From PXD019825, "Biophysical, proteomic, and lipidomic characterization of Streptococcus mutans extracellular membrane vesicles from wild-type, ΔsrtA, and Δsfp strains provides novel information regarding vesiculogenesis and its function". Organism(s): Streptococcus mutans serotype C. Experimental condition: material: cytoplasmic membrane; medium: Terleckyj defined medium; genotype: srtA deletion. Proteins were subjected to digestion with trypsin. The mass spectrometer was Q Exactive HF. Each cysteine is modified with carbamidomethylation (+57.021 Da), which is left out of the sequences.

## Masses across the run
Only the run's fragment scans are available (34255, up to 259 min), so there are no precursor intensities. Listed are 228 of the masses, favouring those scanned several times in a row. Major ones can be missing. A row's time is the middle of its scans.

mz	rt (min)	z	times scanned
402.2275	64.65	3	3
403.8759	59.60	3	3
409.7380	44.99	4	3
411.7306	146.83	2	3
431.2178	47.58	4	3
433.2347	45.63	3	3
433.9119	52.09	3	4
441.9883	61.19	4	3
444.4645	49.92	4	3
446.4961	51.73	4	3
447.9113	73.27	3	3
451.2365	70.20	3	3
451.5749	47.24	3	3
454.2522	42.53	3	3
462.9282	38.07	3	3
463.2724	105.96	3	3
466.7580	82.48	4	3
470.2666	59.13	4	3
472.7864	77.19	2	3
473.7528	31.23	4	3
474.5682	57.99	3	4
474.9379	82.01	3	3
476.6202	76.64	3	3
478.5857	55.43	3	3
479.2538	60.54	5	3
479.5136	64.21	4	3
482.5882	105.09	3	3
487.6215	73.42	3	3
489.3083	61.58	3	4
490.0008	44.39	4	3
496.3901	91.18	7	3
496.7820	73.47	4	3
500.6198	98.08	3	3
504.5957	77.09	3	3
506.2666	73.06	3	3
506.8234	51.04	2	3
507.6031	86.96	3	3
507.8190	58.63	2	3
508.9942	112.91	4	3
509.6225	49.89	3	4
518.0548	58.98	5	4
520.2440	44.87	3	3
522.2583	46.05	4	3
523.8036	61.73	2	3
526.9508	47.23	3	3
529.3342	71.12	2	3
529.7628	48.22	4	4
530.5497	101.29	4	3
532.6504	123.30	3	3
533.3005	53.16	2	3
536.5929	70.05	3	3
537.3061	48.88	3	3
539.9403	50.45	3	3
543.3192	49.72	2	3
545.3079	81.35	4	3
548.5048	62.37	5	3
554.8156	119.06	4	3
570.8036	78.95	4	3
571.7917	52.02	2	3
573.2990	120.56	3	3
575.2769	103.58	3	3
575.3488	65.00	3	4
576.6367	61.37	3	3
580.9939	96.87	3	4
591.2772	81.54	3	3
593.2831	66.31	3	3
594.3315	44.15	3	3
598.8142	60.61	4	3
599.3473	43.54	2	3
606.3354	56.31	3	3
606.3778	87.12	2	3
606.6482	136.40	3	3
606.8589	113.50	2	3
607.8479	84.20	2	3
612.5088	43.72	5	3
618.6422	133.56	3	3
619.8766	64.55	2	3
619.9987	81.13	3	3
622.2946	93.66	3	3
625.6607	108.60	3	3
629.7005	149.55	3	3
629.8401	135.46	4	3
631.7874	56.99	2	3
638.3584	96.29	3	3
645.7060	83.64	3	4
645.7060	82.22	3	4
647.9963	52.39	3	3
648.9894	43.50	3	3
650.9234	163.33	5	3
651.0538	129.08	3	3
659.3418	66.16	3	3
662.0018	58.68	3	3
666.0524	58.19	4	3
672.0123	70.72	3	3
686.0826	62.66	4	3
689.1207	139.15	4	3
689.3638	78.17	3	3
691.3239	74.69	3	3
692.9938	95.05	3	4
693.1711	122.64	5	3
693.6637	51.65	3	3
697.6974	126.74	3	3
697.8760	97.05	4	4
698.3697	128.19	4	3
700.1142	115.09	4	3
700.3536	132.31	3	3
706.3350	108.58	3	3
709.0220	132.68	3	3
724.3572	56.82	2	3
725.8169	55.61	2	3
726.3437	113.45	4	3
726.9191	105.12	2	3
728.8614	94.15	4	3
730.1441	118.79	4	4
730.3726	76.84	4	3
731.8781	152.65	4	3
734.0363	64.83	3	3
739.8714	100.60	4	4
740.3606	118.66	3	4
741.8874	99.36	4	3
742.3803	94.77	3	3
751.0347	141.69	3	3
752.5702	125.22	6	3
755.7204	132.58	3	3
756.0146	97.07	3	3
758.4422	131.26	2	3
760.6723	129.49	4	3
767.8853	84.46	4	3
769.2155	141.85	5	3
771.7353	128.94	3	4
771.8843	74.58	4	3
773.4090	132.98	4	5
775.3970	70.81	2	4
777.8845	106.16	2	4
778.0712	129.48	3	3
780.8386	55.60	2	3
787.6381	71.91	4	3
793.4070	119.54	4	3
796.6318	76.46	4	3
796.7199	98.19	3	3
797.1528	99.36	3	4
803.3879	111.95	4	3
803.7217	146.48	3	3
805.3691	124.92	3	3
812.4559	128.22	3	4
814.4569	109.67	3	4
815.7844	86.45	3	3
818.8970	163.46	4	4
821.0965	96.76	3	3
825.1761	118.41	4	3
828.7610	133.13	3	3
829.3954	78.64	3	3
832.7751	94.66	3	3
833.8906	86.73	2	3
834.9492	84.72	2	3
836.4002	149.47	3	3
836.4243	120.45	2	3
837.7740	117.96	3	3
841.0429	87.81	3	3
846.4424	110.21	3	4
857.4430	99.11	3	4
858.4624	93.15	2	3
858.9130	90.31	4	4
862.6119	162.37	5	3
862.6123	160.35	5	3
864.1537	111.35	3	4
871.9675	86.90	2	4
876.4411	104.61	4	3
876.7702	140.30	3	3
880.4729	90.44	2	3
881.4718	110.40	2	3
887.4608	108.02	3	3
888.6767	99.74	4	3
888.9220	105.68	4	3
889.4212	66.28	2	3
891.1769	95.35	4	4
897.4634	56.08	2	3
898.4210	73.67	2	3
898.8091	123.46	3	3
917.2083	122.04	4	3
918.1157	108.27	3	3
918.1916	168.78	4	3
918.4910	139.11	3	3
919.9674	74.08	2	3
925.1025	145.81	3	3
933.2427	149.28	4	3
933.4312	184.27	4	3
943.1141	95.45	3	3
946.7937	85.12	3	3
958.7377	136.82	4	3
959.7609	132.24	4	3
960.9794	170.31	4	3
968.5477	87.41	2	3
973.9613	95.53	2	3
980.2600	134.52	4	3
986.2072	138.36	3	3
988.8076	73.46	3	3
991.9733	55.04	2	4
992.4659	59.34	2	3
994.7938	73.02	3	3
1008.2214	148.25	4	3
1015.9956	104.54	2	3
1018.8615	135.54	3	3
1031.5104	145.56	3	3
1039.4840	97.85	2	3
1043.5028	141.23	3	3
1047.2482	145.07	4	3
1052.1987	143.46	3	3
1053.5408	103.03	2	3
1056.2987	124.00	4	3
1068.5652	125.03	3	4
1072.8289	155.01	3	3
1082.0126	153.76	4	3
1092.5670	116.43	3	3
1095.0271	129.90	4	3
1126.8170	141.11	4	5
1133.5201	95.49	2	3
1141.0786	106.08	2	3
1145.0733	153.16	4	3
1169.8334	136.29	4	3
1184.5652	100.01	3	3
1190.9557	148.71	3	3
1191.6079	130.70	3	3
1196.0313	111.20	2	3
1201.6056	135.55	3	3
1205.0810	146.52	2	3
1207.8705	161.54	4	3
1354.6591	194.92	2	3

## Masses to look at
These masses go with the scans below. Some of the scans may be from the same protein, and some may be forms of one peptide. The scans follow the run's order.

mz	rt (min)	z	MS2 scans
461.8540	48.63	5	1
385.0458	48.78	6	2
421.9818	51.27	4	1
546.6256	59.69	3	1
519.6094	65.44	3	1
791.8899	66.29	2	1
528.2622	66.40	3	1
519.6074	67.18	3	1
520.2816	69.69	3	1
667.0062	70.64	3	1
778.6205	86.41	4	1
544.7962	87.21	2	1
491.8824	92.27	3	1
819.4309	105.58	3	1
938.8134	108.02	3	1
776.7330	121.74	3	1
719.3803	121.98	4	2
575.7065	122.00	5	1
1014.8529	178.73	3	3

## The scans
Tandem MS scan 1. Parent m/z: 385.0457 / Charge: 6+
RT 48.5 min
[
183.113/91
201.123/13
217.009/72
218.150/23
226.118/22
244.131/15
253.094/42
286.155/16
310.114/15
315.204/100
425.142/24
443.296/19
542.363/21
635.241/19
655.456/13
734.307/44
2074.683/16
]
Candidate peptides:
1) EVDHGDVKVEDLADKIVKPAK (0.90)
Explained peaks: a2 201.123; y2 218.150; int. DK 244.131; int. DH 253.094; int. DHG 310.114; y3 315.204; int. DHGD 425.142; y4 443.296; y5 542.363; b6-H2O 635.241; y6 655.456; b7-H2O 734.307

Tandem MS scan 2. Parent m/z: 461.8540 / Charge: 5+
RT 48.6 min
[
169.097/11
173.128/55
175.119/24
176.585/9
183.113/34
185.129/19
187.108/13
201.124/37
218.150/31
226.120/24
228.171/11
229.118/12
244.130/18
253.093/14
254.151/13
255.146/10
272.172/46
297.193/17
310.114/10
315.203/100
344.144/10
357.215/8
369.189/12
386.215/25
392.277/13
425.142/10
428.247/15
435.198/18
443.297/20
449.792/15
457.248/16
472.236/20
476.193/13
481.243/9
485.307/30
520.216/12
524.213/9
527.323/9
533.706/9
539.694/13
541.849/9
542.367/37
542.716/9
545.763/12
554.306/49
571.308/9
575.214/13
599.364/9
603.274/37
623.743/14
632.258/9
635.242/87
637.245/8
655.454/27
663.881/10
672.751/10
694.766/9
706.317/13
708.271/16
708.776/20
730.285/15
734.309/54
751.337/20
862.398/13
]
The same neutral mass as scan 1, in a different charge state and at about the same time. The peaks in common include scan 1's y2, y3, y4, y5 and y6.
Candidate peptides:
1) EVDHGDVKVEDLADKIVKPAK (0.99)
Explained peaks: int. PA 169.097; int. LA 185.129; a2 201.124; y2 218.150; int. VK 228.171; b2 229.118; int. DK 244.130; int. DH 253.093; y3-H2O 297.193; int. DHG 310.114; y3 315.203; b3 344.144; int. KVE 357.215; y7++ 392.277; int. DHGD 425.142; int. LADK 428.247; y4 443.297; y8++ 449.792; b9-H2O++ 481.243; y9++ 485.307; b5-H2O 520.216; y10++ 541.849; y5 542.367; b10-H2O++ 545.763; y11++ 599.364; b11-H2O++ 603.274; b6-H2O 635.242; y6 655.454; y12++ 663.881; b7-H2O 734.309; b8-H2O 862.398

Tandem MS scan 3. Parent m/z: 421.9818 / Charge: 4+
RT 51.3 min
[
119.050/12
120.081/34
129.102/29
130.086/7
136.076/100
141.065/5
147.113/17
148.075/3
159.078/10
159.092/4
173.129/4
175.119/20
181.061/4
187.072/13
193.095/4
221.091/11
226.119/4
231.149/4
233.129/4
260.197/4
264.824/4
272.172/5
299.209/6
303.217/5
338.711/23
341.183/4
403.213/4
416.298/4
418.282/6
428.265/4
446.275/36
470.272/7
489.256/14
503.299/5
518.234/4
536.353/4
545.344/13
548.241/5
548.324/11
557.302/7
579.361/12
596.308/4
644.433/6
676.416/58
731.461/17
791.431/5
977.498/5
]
Candidate peptides:
1) KGLFVYGEDPYLRK (0.99)
Explained peaks: F immonium 120.081; y1-H2O 129.102; y1-NH3 130.086; Y immonium 136.076; y1 147.113; int. GE-CO 159.078; int. GE 187.072; int. YG-CO 193.095; int. YG 221.091; b3 299.209; y2 303.217; y5++ 338.711; y3 416.298; a4 418.282; b4-H2O 428.265; b4 446.275; y8++ 489.256; b5 545.344; y4 579.361; y5 676.416; y6 791.431; y8 977.498

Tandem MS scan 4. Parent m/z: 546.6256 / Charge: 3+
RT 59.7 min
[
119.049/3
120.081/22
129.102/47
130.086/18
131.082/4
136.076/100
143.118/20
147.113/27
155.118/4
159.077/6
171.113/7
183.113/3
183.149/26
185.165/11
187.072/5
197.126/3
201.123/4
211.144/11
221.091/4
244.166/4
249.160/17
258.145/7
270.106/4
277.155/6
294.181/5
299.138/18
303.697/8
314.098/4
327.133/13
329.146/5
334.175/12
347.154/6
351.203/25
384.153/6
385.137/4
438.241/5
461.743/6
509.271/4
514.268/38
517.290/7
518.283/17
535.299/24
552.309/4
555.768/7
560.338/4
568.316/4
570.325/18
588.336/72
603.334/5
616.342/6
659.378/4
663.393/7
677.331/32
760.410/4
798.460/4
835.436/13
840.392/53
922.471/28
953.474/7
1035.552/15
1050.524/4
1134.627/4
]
Candidate peptides:
1) KLTSSAPIYYYGFK (0.99)
Explained peaks: F immonium 120.081; y1-H2O 129.102; y1-NH3 130.086; int. SA-CO 131.082; Y immonium 136.076; y1 147.113; int. SA 159.077; int. PI-CO 183.149; int. PI 211.144; int. YG 221.091; y2-NH3 277.155; y2 294.181; int. YY-CO 299.138; int. YY 327.133; y3-NH3 334.175; int. TSSA 347.154; y3 351.203; int. YYG 384.153; y4 514.268; b5 517.290; a6 560.338; b6-H2O 570.325; b6 588.336; y5 677.331; b8 798.460; y6 840.392; y7 953.474; y8 1050.524
Probable second peptide in the scan: IYGLEADESAVLSGDKPGPHK [z=4] - y5 535.299; y6 663.393; y8 835.436; y9 922.471; y10 1035.552; y11 1134.627

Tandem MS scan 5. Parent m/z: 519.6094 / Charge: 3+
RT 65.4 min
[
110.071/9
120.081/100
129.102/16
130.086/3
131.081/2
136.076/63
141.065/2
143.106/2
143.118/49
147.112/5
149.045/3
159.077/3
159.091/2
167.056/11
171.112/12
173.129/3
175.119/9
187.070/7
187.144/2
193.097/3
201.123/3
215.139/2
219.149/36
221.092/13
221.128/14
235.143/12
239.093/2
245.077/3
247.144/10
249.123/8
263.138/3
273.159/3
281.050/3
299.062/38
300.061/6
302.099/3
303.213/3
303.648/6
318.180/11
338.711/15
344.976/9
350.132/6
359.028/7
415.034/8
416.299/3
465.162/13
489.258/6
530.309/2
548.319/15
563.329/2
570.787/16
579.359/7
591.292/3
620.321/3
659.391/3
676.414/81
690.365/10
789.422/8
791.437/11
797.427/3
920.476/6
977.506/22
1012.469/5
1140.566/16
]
Compared with scan 3, the neutral mass is about 128.09 Da lighter. The peaks in common include scan 3's y2, y3, y4, y5, y5++, y6, y8 and y8++. Moved by the same mass: scan 3's b3 to 171.112 (b2 here), b4 to 318.180 (b3 here).
Candidate peptides:
1) GLFVYGEDPYLRK (0.99)
Explained peaks: F immonium 120.081; y1-H2O 129.102; y1-NH3 130.086; Y immonium 136.076; a2 143.118; y1 147.112; int. GE-CO 159.077; b2 171.112; int. GE 187.070; int. YG-CO 193.097; int. FV-CO 219.149; int. YG 221.092; int. VY-CO 235.143; int. ED 245.077; int. FV 247.144; int. VY 263.138; int. GED 302.099; y2 303.213; b3 318.180; y5++ 338.711; int. YGE 350.132; y3 416.299; int. YGED 465.162; y8++ 489.258; int. PYLR 530.309; y9++ 570.787; y4 579.359; y10++ 620.321; y5-NH3 659.391; y5 676.414; y6 791.437; y7 920.476; y8 977.506; y9 1140.566

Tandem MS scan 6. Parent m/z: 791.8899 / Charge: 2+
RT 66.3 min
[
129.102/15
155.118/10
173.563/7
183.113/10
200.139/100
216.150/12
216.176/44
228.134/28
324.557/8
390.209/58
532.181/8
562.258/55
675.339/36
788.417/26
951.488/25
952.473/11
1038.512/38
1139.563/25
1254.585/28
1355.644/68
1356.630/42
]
Candidate peptides:
1) NITDTSYLIGDGTGR (0.99)
Explained peaks: a2 200.139; b2 228.134; y4 390.209; y6 562.258; y7 675.339; y8 788.417; y9 951.488; y10 1038.512; y11 1139.563; y12 1254.585; y13 1355.644

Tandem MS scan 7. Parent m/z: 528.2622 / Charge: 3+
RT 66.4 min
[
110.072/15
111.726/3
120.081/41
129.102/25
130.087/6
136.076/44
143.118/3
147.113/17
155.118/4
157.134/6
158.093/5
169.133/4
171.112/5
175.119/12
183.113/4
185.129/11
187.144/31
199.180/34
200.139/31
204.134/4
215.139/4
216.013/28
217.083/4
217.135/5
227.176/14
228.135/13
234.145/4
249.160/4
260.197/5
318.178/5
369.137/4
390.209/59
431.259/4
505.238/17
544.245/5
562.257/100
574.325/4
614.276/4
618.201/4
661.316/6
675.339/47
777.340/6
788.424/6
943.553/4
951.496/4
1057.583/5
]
Same neutral mass as scan 6, at another charge and at about the same time. Recurring here: that scan's b2, y4, y6, y7, y8 and y9.
Candidate peptides:
1) NITDTSYLIGDGTGR (0.99)
Explained peaks: Y immonium 136.076; int. IG-CO 143.118; y1-NH3 158.093; int. IG 171.112; y1 175.119; int. IT-CO 187.144; int. LI-CO 199.180; a2 200.139; int. IT 215.139; int. TD 217.083; int. LI 227.176; b2 228.135; y4 390.209; y5 505.238; y6-H2O 544.245; y6 562.257; b6-H2O 614.276; y7 675.339; b7-H2O 777.340; y8 788.424; y9 951.496

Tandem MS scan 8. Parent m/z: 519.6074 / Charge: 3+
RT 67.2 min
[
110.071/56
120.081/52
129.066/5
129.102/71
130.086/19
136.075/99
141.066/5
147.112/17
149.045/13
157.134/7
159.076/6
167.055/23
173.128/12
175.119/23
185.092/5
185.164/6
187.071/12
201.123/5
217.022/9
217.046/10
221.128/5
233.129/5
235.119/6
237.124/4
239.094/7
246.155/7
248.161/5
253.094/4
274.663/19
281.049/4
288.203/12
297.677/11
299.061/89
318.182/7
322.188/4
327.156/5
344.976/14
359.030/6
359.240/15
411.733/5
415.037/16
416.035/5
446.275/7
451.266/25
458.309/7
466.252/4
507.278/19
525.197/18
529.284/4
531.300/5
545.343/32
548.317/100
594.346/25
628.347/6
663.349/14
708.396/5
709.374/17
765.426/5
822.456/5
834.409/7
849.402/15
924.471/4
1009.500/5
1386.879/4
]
Compared with scan 3, the neutral mass is about 128.10 Da lighter. Recurring here: that scan's b4 and b5. Shifted by that mass, divided by the ion's charge: scan 3's y2 to 175.119 (y1 here), y3 to 288.203 (y2 here), y4 to 451.266 (y3 here), y5 to 548.317 (y4 here), y5++ to 274.663 (y4++ here).
Candidate peptides:
1) KGLFVYGEDPYLR (0.99)
Explained peaks: F immonium 120.081; Y immonium 136.075; y1 175.119; y4++ 274.663; y2 288.203; int. GLF 318.182; b4 446.275; y3 451.266; b5 545.343; y4 548.317; y5 663.349; b7 765.426; y7 849.402; b9 1009.500

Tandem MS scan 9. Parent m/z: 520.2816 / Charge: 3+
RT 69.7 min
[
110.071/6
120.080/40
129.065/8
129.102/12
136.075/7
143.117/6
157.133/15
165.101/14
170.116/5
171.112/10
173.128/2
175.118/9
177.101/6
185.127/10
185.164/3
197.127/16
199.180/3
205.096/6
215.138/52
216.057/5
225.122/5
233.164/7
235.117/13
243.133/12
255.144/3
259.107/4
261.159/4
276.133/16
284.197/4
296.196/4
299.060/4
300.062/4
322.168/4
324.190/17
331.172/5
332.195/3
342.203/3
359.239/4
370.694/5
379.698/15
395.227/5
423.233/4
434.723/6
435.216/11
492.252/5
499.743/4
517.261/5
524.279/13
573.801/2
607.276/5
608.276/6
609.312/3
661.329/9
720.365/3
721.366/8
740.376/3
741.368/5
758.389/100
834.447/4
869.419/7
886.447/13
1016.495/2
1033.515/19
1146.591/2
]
Candidate peptides:
1) EIVAIFQPHTFTR (0.99)
Explained peaks: H immonium 110.071; F immonium 120.080; int. VA-CO 143.117; int. AI-CO 157.133; int. VA 171.112; y1 175.118; int. AI 185.127; a2 215.138; b2-H2O 225.122; int. IF-CO 233.164; int. PH 235.117; b2 243.133; int. IF 261.159; int. FQ 276.133; int. IVA 284.197; y5-H2O++ 322.168; b3-H2O 324.190; y5++ 331.172; int. AIF 332.195; b3 342.203; y6-H2O++ 370.694; y6++ 379.698; b4-H2O 395.227; y3 423.233; y7-H2O++ 434.723; y7-NH3++ 435.216; y8++ 517.261; y4 524.279; y9++ 573.801; y6-H2O 740.376; y6-NH3 741.368; y6 758.389; y7-NH3 869.419; y7 886.447; y8-NH3 1016.495; y8 1033.515; y9 1146.591

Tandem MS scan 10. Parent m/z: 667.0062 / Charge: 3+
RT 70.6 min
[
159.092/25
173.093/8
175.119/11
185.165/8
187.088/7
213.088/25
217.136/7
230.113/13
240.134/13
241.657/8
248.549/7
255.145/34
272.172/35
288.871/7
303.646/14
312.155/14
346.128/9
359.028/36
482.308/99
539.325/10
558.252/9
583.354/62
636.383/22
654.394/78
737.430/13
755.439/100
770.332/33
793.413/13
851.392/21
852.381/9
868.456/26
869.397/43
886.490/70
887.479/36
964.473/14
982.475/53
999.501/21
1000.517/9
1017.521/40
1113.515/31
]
Candidate peptides:
1) EKGENPDVLMMTATPIPR (0.99)
Explained peaks: int. TA 173.093; y1 175.119; int. PD 213.088; b2-H2O 240.134; y4++ 241.657; y2-NH3 255.145; y2 272.172; int. PDV 312.155; y4 482.308; b5 558.252; y5 583.354; y6-H2O 636.383; y6 654.394; y7-H2O 737.430; y7 755.439; b7 770.332; b8-H2O 851.392; b8-NH3 852.381; b8 869.397; y8 886.490; b9-H2O 964.473; b9 982.475; y9-H2O 999.501; y9 1017.521; b10 1113.515

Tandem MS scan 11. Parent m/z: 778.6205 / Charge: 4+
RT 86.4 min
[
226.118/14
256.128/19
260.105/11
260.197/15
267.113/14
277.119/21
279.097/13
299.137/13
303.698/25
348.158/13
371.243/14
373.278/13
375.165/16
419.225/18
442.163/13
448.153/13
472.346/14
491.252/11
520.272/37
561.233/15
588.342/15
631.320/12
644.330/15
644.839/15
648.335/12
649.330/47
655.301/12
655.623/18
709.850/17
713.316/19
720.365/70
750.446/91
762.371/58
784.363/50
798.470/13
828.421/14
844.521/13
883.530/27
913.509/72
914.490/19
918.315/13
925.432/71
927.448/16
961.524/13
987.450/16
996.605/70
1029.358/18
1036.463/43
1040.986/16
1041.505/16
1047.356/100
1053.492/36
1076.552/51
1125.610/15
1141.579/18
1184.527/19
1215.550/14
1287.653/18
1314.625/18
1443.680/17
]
Candidate peptides:
1) KLTSSAPIYYYGFKDN[Deamidated]DDFVAYDIM[Oxidation]R with an M+2 precursor (0.40)
2) KLTSSAPIYYYGFKDNDDFVAYDIM[Oxidation]R with an M+3 precursor (0.20)
The 1 Da shift has two readings: isotope or deamidation.
Explained peaks (top candidate): y5-H2O++ 348.158; b6 588.342; b11++ 644.330; y5-CH4SO 649.330; y5 713.316; y6-CH4SO 720.365; y6 784.363; b8 798.470; b16++ 925.432; b9 961.524; b11 1287.653

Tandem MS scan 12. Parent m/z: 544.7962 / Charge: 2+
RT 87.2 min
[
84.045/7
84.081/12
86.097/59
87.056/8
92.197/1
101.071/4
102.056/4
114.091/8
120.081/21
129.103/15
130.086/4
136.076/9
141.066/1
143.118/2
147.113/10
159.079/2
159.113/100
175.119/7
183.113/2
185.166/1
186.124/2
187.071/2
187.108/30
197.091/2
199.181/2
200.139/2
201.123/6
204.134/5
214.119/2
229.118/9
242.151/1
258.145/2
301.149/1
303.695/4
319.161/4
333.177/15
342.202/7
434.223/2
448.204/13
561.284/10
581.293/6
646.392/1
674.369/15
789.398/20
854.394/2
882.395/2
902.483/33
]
Candidate peptides:
1) SVLDLLDGEK (0.99)
Explained peaks: E-H2O immonium 84.045; K-NH3 immonium 84.081; L/I immonium 86.097; E immonium 102.056; y1-H2O 129.103; y1-NH3 130.086; y1 147.113; a2 159.113; int. GE 187.071; b2 187.108; int. LD-CO 201.123; int. LD 229.118; y2-H2O 258.145; y3 333.177; int. LDL 342.202; y4 448.204; y5 561.284; y6 674.369; y7 789.398; y8 902.483

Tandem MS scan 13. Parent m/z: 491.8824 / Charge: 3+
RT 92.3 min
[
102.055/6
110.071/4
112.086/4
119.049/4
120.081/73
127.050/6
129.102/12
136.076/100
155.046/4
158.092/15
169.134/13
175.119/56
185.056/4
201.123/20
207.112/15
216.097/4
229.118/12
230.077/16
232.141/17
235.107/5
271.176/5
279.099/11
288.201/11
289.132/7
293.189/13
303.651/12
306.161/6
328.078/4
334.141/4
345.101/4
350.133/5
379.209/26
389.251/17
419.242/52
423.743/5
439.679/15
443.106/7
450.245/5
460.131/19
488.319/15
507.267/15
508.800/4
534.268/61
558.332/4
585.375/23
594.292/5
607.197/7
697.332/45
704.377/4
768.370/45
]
Candidate peptides:
1) DNDDFVAYDIMR (0.99)
Explained peaks: R-NH3 immonium 112.086; F immonium 120.081; Y immonium 136.076; y1-NH3 158.092; y1 175.119; int. DI-CO 201.123; int. AY-CO 207.112; int. DI 229.118; b2 230.077; int. AY 235.107; int. YD 279.099; y2-NH3 289.132; y2 306.161; b3-NH3 328.078; b3 345.101; int. AYD 350.133; y3 419.242; b4-NH3 443.106; b4 460.131; y4 534.268; b5 607.197; y5 697.332; y6 768.370

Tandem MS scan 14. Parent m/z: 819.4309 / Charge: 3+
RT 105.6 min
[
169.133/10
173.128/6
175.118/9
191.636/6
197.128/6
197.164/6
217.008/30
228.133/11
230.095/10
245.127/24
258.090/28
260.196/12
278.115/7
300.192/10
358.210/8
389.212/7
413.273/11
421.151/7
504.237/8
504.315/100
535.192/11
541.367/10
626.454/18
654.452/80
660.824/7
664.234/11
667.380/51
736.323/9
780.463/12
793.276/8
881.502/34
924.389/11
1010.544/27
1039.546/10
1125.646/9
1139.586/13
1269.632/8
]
Candidate peptides:
1) KLSIVIPCYNEEETIYPFLK (0.90)
Explained peaks: int. PC-CO 230.095; int. PF 245.127; int. PC 258.090; y2 260.196; int. SIV 300.192; int. PFL 358.210; int. LSIV 413.273; int. PCY 421.151; y4 504.315; int. PCYN 535.192; b5 541.367; a6 626.454; b6 654.452; int. PCYNE 664.234; y5 667.380; y6 780.463; int. PCYNEE 793.276; y7 881.502; y8 1010.544; y9 1139.586

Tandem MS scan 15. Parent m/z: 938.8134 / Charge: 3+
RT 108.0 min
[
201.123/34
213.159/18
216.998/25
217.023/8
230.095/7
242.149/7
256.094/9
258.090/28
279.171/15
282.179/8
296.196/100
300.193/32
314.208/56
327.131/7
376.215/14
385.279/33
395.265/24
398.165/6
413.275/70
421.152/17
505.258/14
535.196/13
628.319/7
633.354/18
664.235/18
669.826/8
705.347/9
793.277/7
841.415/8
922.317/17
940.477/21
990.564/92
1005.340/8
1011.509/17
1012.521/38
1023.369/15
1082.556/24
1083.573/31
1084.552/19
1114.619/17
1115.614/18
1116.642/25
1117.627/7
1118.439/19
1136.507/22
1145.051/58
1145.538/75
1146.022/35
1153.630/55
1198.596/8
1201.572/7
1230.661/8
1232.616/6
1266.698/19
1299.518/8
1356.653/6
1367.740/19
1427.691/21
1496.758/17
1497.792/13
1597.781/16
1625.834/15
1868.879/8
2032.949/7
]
Candidate peptides:
1) LSIVIPCYNEEETIYPFLKETQK (0.99)
Explained peaks: b2 201.123; int. IV 213.159; int. PC-CO 230.095; int. PC 258.090; int. SIV-H2O 282.179; b3-H2O 296.196; int. SIV 300.193; b3 314.208; y3 376.215; a4 385.279; b4-H2O 395.265; b4 413.275; int. PCY 421.152; y4 505.258; int. PCYN 535.196; y5 633.354; int. PCYNE 664.235; int. PCYNEE 793.277; y8 990.564; y18-NH3++ 1136.507; y18++ 1145.051; y9 1153.630; y19++ 1201.572; y10 1266.698; y11 1367.740; y13 1625.834

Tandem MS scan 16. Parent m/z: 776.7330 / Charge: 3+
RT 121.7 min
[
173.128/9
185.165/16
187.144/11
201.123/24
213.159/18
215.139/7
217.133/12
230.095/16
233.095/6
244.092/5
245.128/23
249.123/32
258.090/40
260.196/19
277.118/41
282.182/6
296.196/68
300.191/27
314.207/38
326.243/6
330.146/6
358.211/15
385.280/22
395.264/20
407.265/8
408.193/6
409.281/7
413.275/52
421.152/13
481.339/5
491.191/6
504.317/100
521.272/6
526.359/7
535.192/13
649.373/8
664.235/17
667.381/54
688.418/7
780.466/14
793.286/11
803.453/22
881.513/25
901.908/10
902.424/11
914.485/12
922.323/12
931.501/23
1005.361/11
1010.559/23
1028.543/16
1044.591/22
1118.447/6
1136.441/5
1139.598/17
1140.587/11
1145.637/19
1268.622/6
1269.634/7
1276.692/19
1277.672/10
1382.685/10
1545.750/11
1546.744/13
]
Relative to scan 14, the neutral mass is about 128.09 Da lighter. The peaks in common include that scan's y2, y4, y5, y6, y7, y8 and y9. Shifted by that mass: that scan's b5 to 413.275 (b4 here), b6 to 526.359 (b5 here).
Candidate peptides:
1) LSIVIPCYNEEETIYPFLK (0.99)
Explained peaks: a2 173.128; int. IV-CO 185.165; int. TI-CO 187.144; b2 201.123; int. IV 213.159; int. TI 215.139; int. PF-CO 217.133; int. PC-CO 230.095; int. NE 244.092; int. PF 245.128; int. PC 258.090; y2 260.196; int. SIV-H2O 282.182; b3-H2O 296.196; int. SIV 300.191; b3 314.207; int. IVI 326.243; int. PFL 358.211; a4 385.280; b4-H2O 395.264; y3 407.265; int. YPF 408.193; b4 413.275; int. PCY 421.152; y4 504.317; int. IYPF 521.272; b5 526.359; int. PCYNE 664.235; y5 667.381; y6 780.466; int. PCYNEE 793.286; y7 881.513; y8 1010.559; y9 1139.598; y11 1382.685; y12 1545.750; y12 iso1 1546.744

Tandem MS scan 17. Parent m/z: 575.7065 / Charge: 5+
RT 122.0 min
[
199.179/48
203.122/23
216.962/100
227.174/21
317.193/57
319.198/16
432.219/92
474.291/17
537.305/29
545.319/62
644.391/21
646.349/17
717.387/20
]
Candidate peptides:
1) LINDVTIIDDFAHHPTEIIATLDAAR (0.60)
Explained peaks: a2 199.179; b2 227.174; y3 317.193; y4 432.219; b5-H2O 537.305; y6 646.349; y7 717.387

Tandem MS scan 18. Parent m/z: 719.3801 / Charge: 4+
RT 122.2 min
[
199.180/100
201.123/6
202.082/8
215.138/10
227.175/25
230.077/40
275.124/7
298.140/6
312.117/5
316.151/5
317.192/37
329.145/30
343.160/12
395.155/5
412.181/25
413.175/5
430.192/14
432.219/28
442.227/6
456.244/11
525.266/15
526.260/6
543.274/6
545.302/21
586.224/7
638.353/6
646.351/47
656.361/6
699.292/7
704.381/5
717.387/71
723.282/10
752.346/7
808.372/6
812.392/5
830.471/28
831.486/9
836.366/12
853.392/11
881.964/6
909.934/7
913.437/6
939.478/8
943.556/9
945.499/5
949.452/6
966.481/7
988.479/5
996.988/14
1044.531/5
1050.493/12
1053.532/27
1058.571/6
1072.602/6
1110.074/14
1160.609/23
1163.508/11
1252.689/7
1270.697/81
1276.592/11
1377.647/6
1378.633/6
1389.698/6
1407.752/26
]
Candidate peptides:
1) LINDVTIIDDFAHHPTEIIATLDAAR (0.99)
Explained peaks: a2 199.180; int. VT 201.123; int. ND-CO 202.082; int. TI 215.138; b2 227.175; int. ND 230.077; int. HH 275.124; int. DVT-H2O 298.140; int. DVT 316.151; y3 317.192; int. NDV 329.145; int. IND 343.160; int. NDVT 430.192; y4 432.219; int. INDV 442.227; b4 456.244; y5 545.302; b6-H2O 638.353; y6 646.351; b6 656.361; y13++ 704.381; y7 717.387; y8 830.471; y16++ 881.964; y17++ 939.478; y9 943.556; b17++ 966.481; y18-NH3++ 988.479; y18++ 996.988; y19-H2O++ 1044.531; y19++ 1053.532; y10 1072.602; y20++ 1110.074; y12-H2O 1252.689; y12 1270.697; y13 1407.752

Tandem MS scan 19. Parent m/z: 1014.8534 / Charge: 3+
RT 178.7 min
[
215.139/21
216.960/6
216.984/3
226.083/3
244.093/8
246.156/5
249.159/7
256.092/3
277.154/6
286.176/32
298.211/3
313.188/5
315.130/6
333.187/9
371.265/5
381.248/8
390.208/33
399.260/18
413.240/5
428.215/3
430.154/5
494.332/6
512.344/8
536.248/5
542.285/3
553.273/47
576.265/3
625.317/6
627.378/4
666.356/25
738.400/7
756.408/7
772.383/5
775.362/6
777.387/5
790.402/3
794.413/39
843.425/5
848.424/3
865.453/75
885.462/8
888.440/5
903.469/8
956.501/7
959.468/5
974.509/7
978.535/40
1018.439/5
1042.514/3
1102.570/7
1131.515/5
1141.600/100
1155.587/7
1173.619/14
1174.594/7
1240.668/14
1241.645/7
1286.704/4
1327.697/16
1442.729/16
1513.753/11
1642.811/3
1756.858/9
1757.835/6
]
Candidate peptides:
1) TIALLDEFAQALNEADSVYLAQIYGSAR (0.99)
Explained peaks: b2 215.139; int. NE-H2O 226.083; int. NE 244.093; y2 246.156; int. YL-CO 249.159; int. YL 277.154; b3 286.176; int. IAL 298.211; int. QAL 313.188; int. NEA 315.130; y3 333.187; a4 371.265; b4-H2O 381.248; y4 390.208; b4 399.260; int. ALLD 413.240; int. ALNE 428.215; int. NEAD 430.154; b5-H2O 494.332; b5 512.344; y5-NH3 536.248; y5 553.273; b6 627.378; y6 666.356; b7-H2O 738.400; b7 756.408; y7-NH3 777.387; y7 794.413; y8-NH3 848.424; y8 865.453; b8-H2O 885.462; b9-H2O 956.501; b9 974.509; y9 978.535; b10 1102.570; y10 1141.600; b11 1173.619; y11 1240.668; b12 1286.704; y12 1327.697; y13 1442.729; y14 1513.753; y15 1642.811; y16 1756.858

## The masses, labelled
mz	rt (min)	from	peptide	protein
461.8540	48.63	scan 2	EVDHGDVKVEDLADKIVKPAK	murC
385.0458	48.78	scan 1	EVDHGDVKVEDLADKIVKPAK	murC
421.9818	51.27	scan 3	KGLFVYGEDPYLRK	murC
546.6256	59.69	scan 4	KLTSSAPIYYYGFK	murC
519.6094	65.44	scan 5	GLFVYGEDPYLRK	murC
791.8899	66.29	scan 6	NITDTSYLIGDGTGR	murC
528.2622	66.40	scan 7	NITDTSYLIGDGTGR	murC
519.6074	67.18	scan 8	KGLFVYGEDPYLR	murC
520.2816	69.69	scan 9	EIVAIFQPHTFTR	murC
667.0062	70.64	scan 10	EKGENPDVLMMTATPIPR	recG
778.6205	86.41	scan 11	KLTSSAPIYYYGFKDN[Deamidated]DDFVAYDIM[Oxidation]R with an M+2 precursor (only a guess)	murC, if the peptide is right
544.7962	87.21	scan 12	SVLDLLDGEK	recG
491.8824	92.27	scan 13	DNDDFVAYDIMR	murC
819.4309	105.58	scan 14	KLSIVIPCYNEEETIYPFLK	Glycosyltransferase family 2 protein (I6L8M3)
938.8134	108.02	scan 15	LSIVIPCYNEEETIYPFLKETQK	Glycosyltransferase family 2 protein (I6L8M3)
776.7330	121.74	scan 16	LSIVIPCYNEEETIYPFLK	Glycosyltransferase family 2 protein (I6L8M3)
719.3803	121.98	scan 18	LINDVTIIDDFAHHPTEIIATLDAAR	murC
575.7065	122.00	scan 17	LINDVTIIDDFAHHPTEIIATLDAAR (uncertain)	murC, if the peptide is right
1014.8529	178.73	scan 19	TIALLDEFAQALNEADSVYLAQIYGSAR	murC

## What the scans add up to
- Scans 1, 2, 3, 4, 5, 6, 7, 8, 9, 13, 18 and 19: 10 peptides of UDP-N-acetylmuramate--L-alanine ligase (murC, Q8DSP4). These scans cover residues 136-150, 209-247, 314-339 and 346-407 of its 452 residues. Scans 11 and 17 may belong here too.
- Scans 10 and 12: 2 peptides of ATP-dependent DNA helicase RecG (recG, Q8DSF5). These scans cover residues 47-56 and 394-411 of its 671 residues.
- Scans 14, 15 and 16: 3 peptides of Glycosyltransferase family 2 protein (IGS65_003960, I6L8M3). These scans cover residues 3-26 of its 308 residues.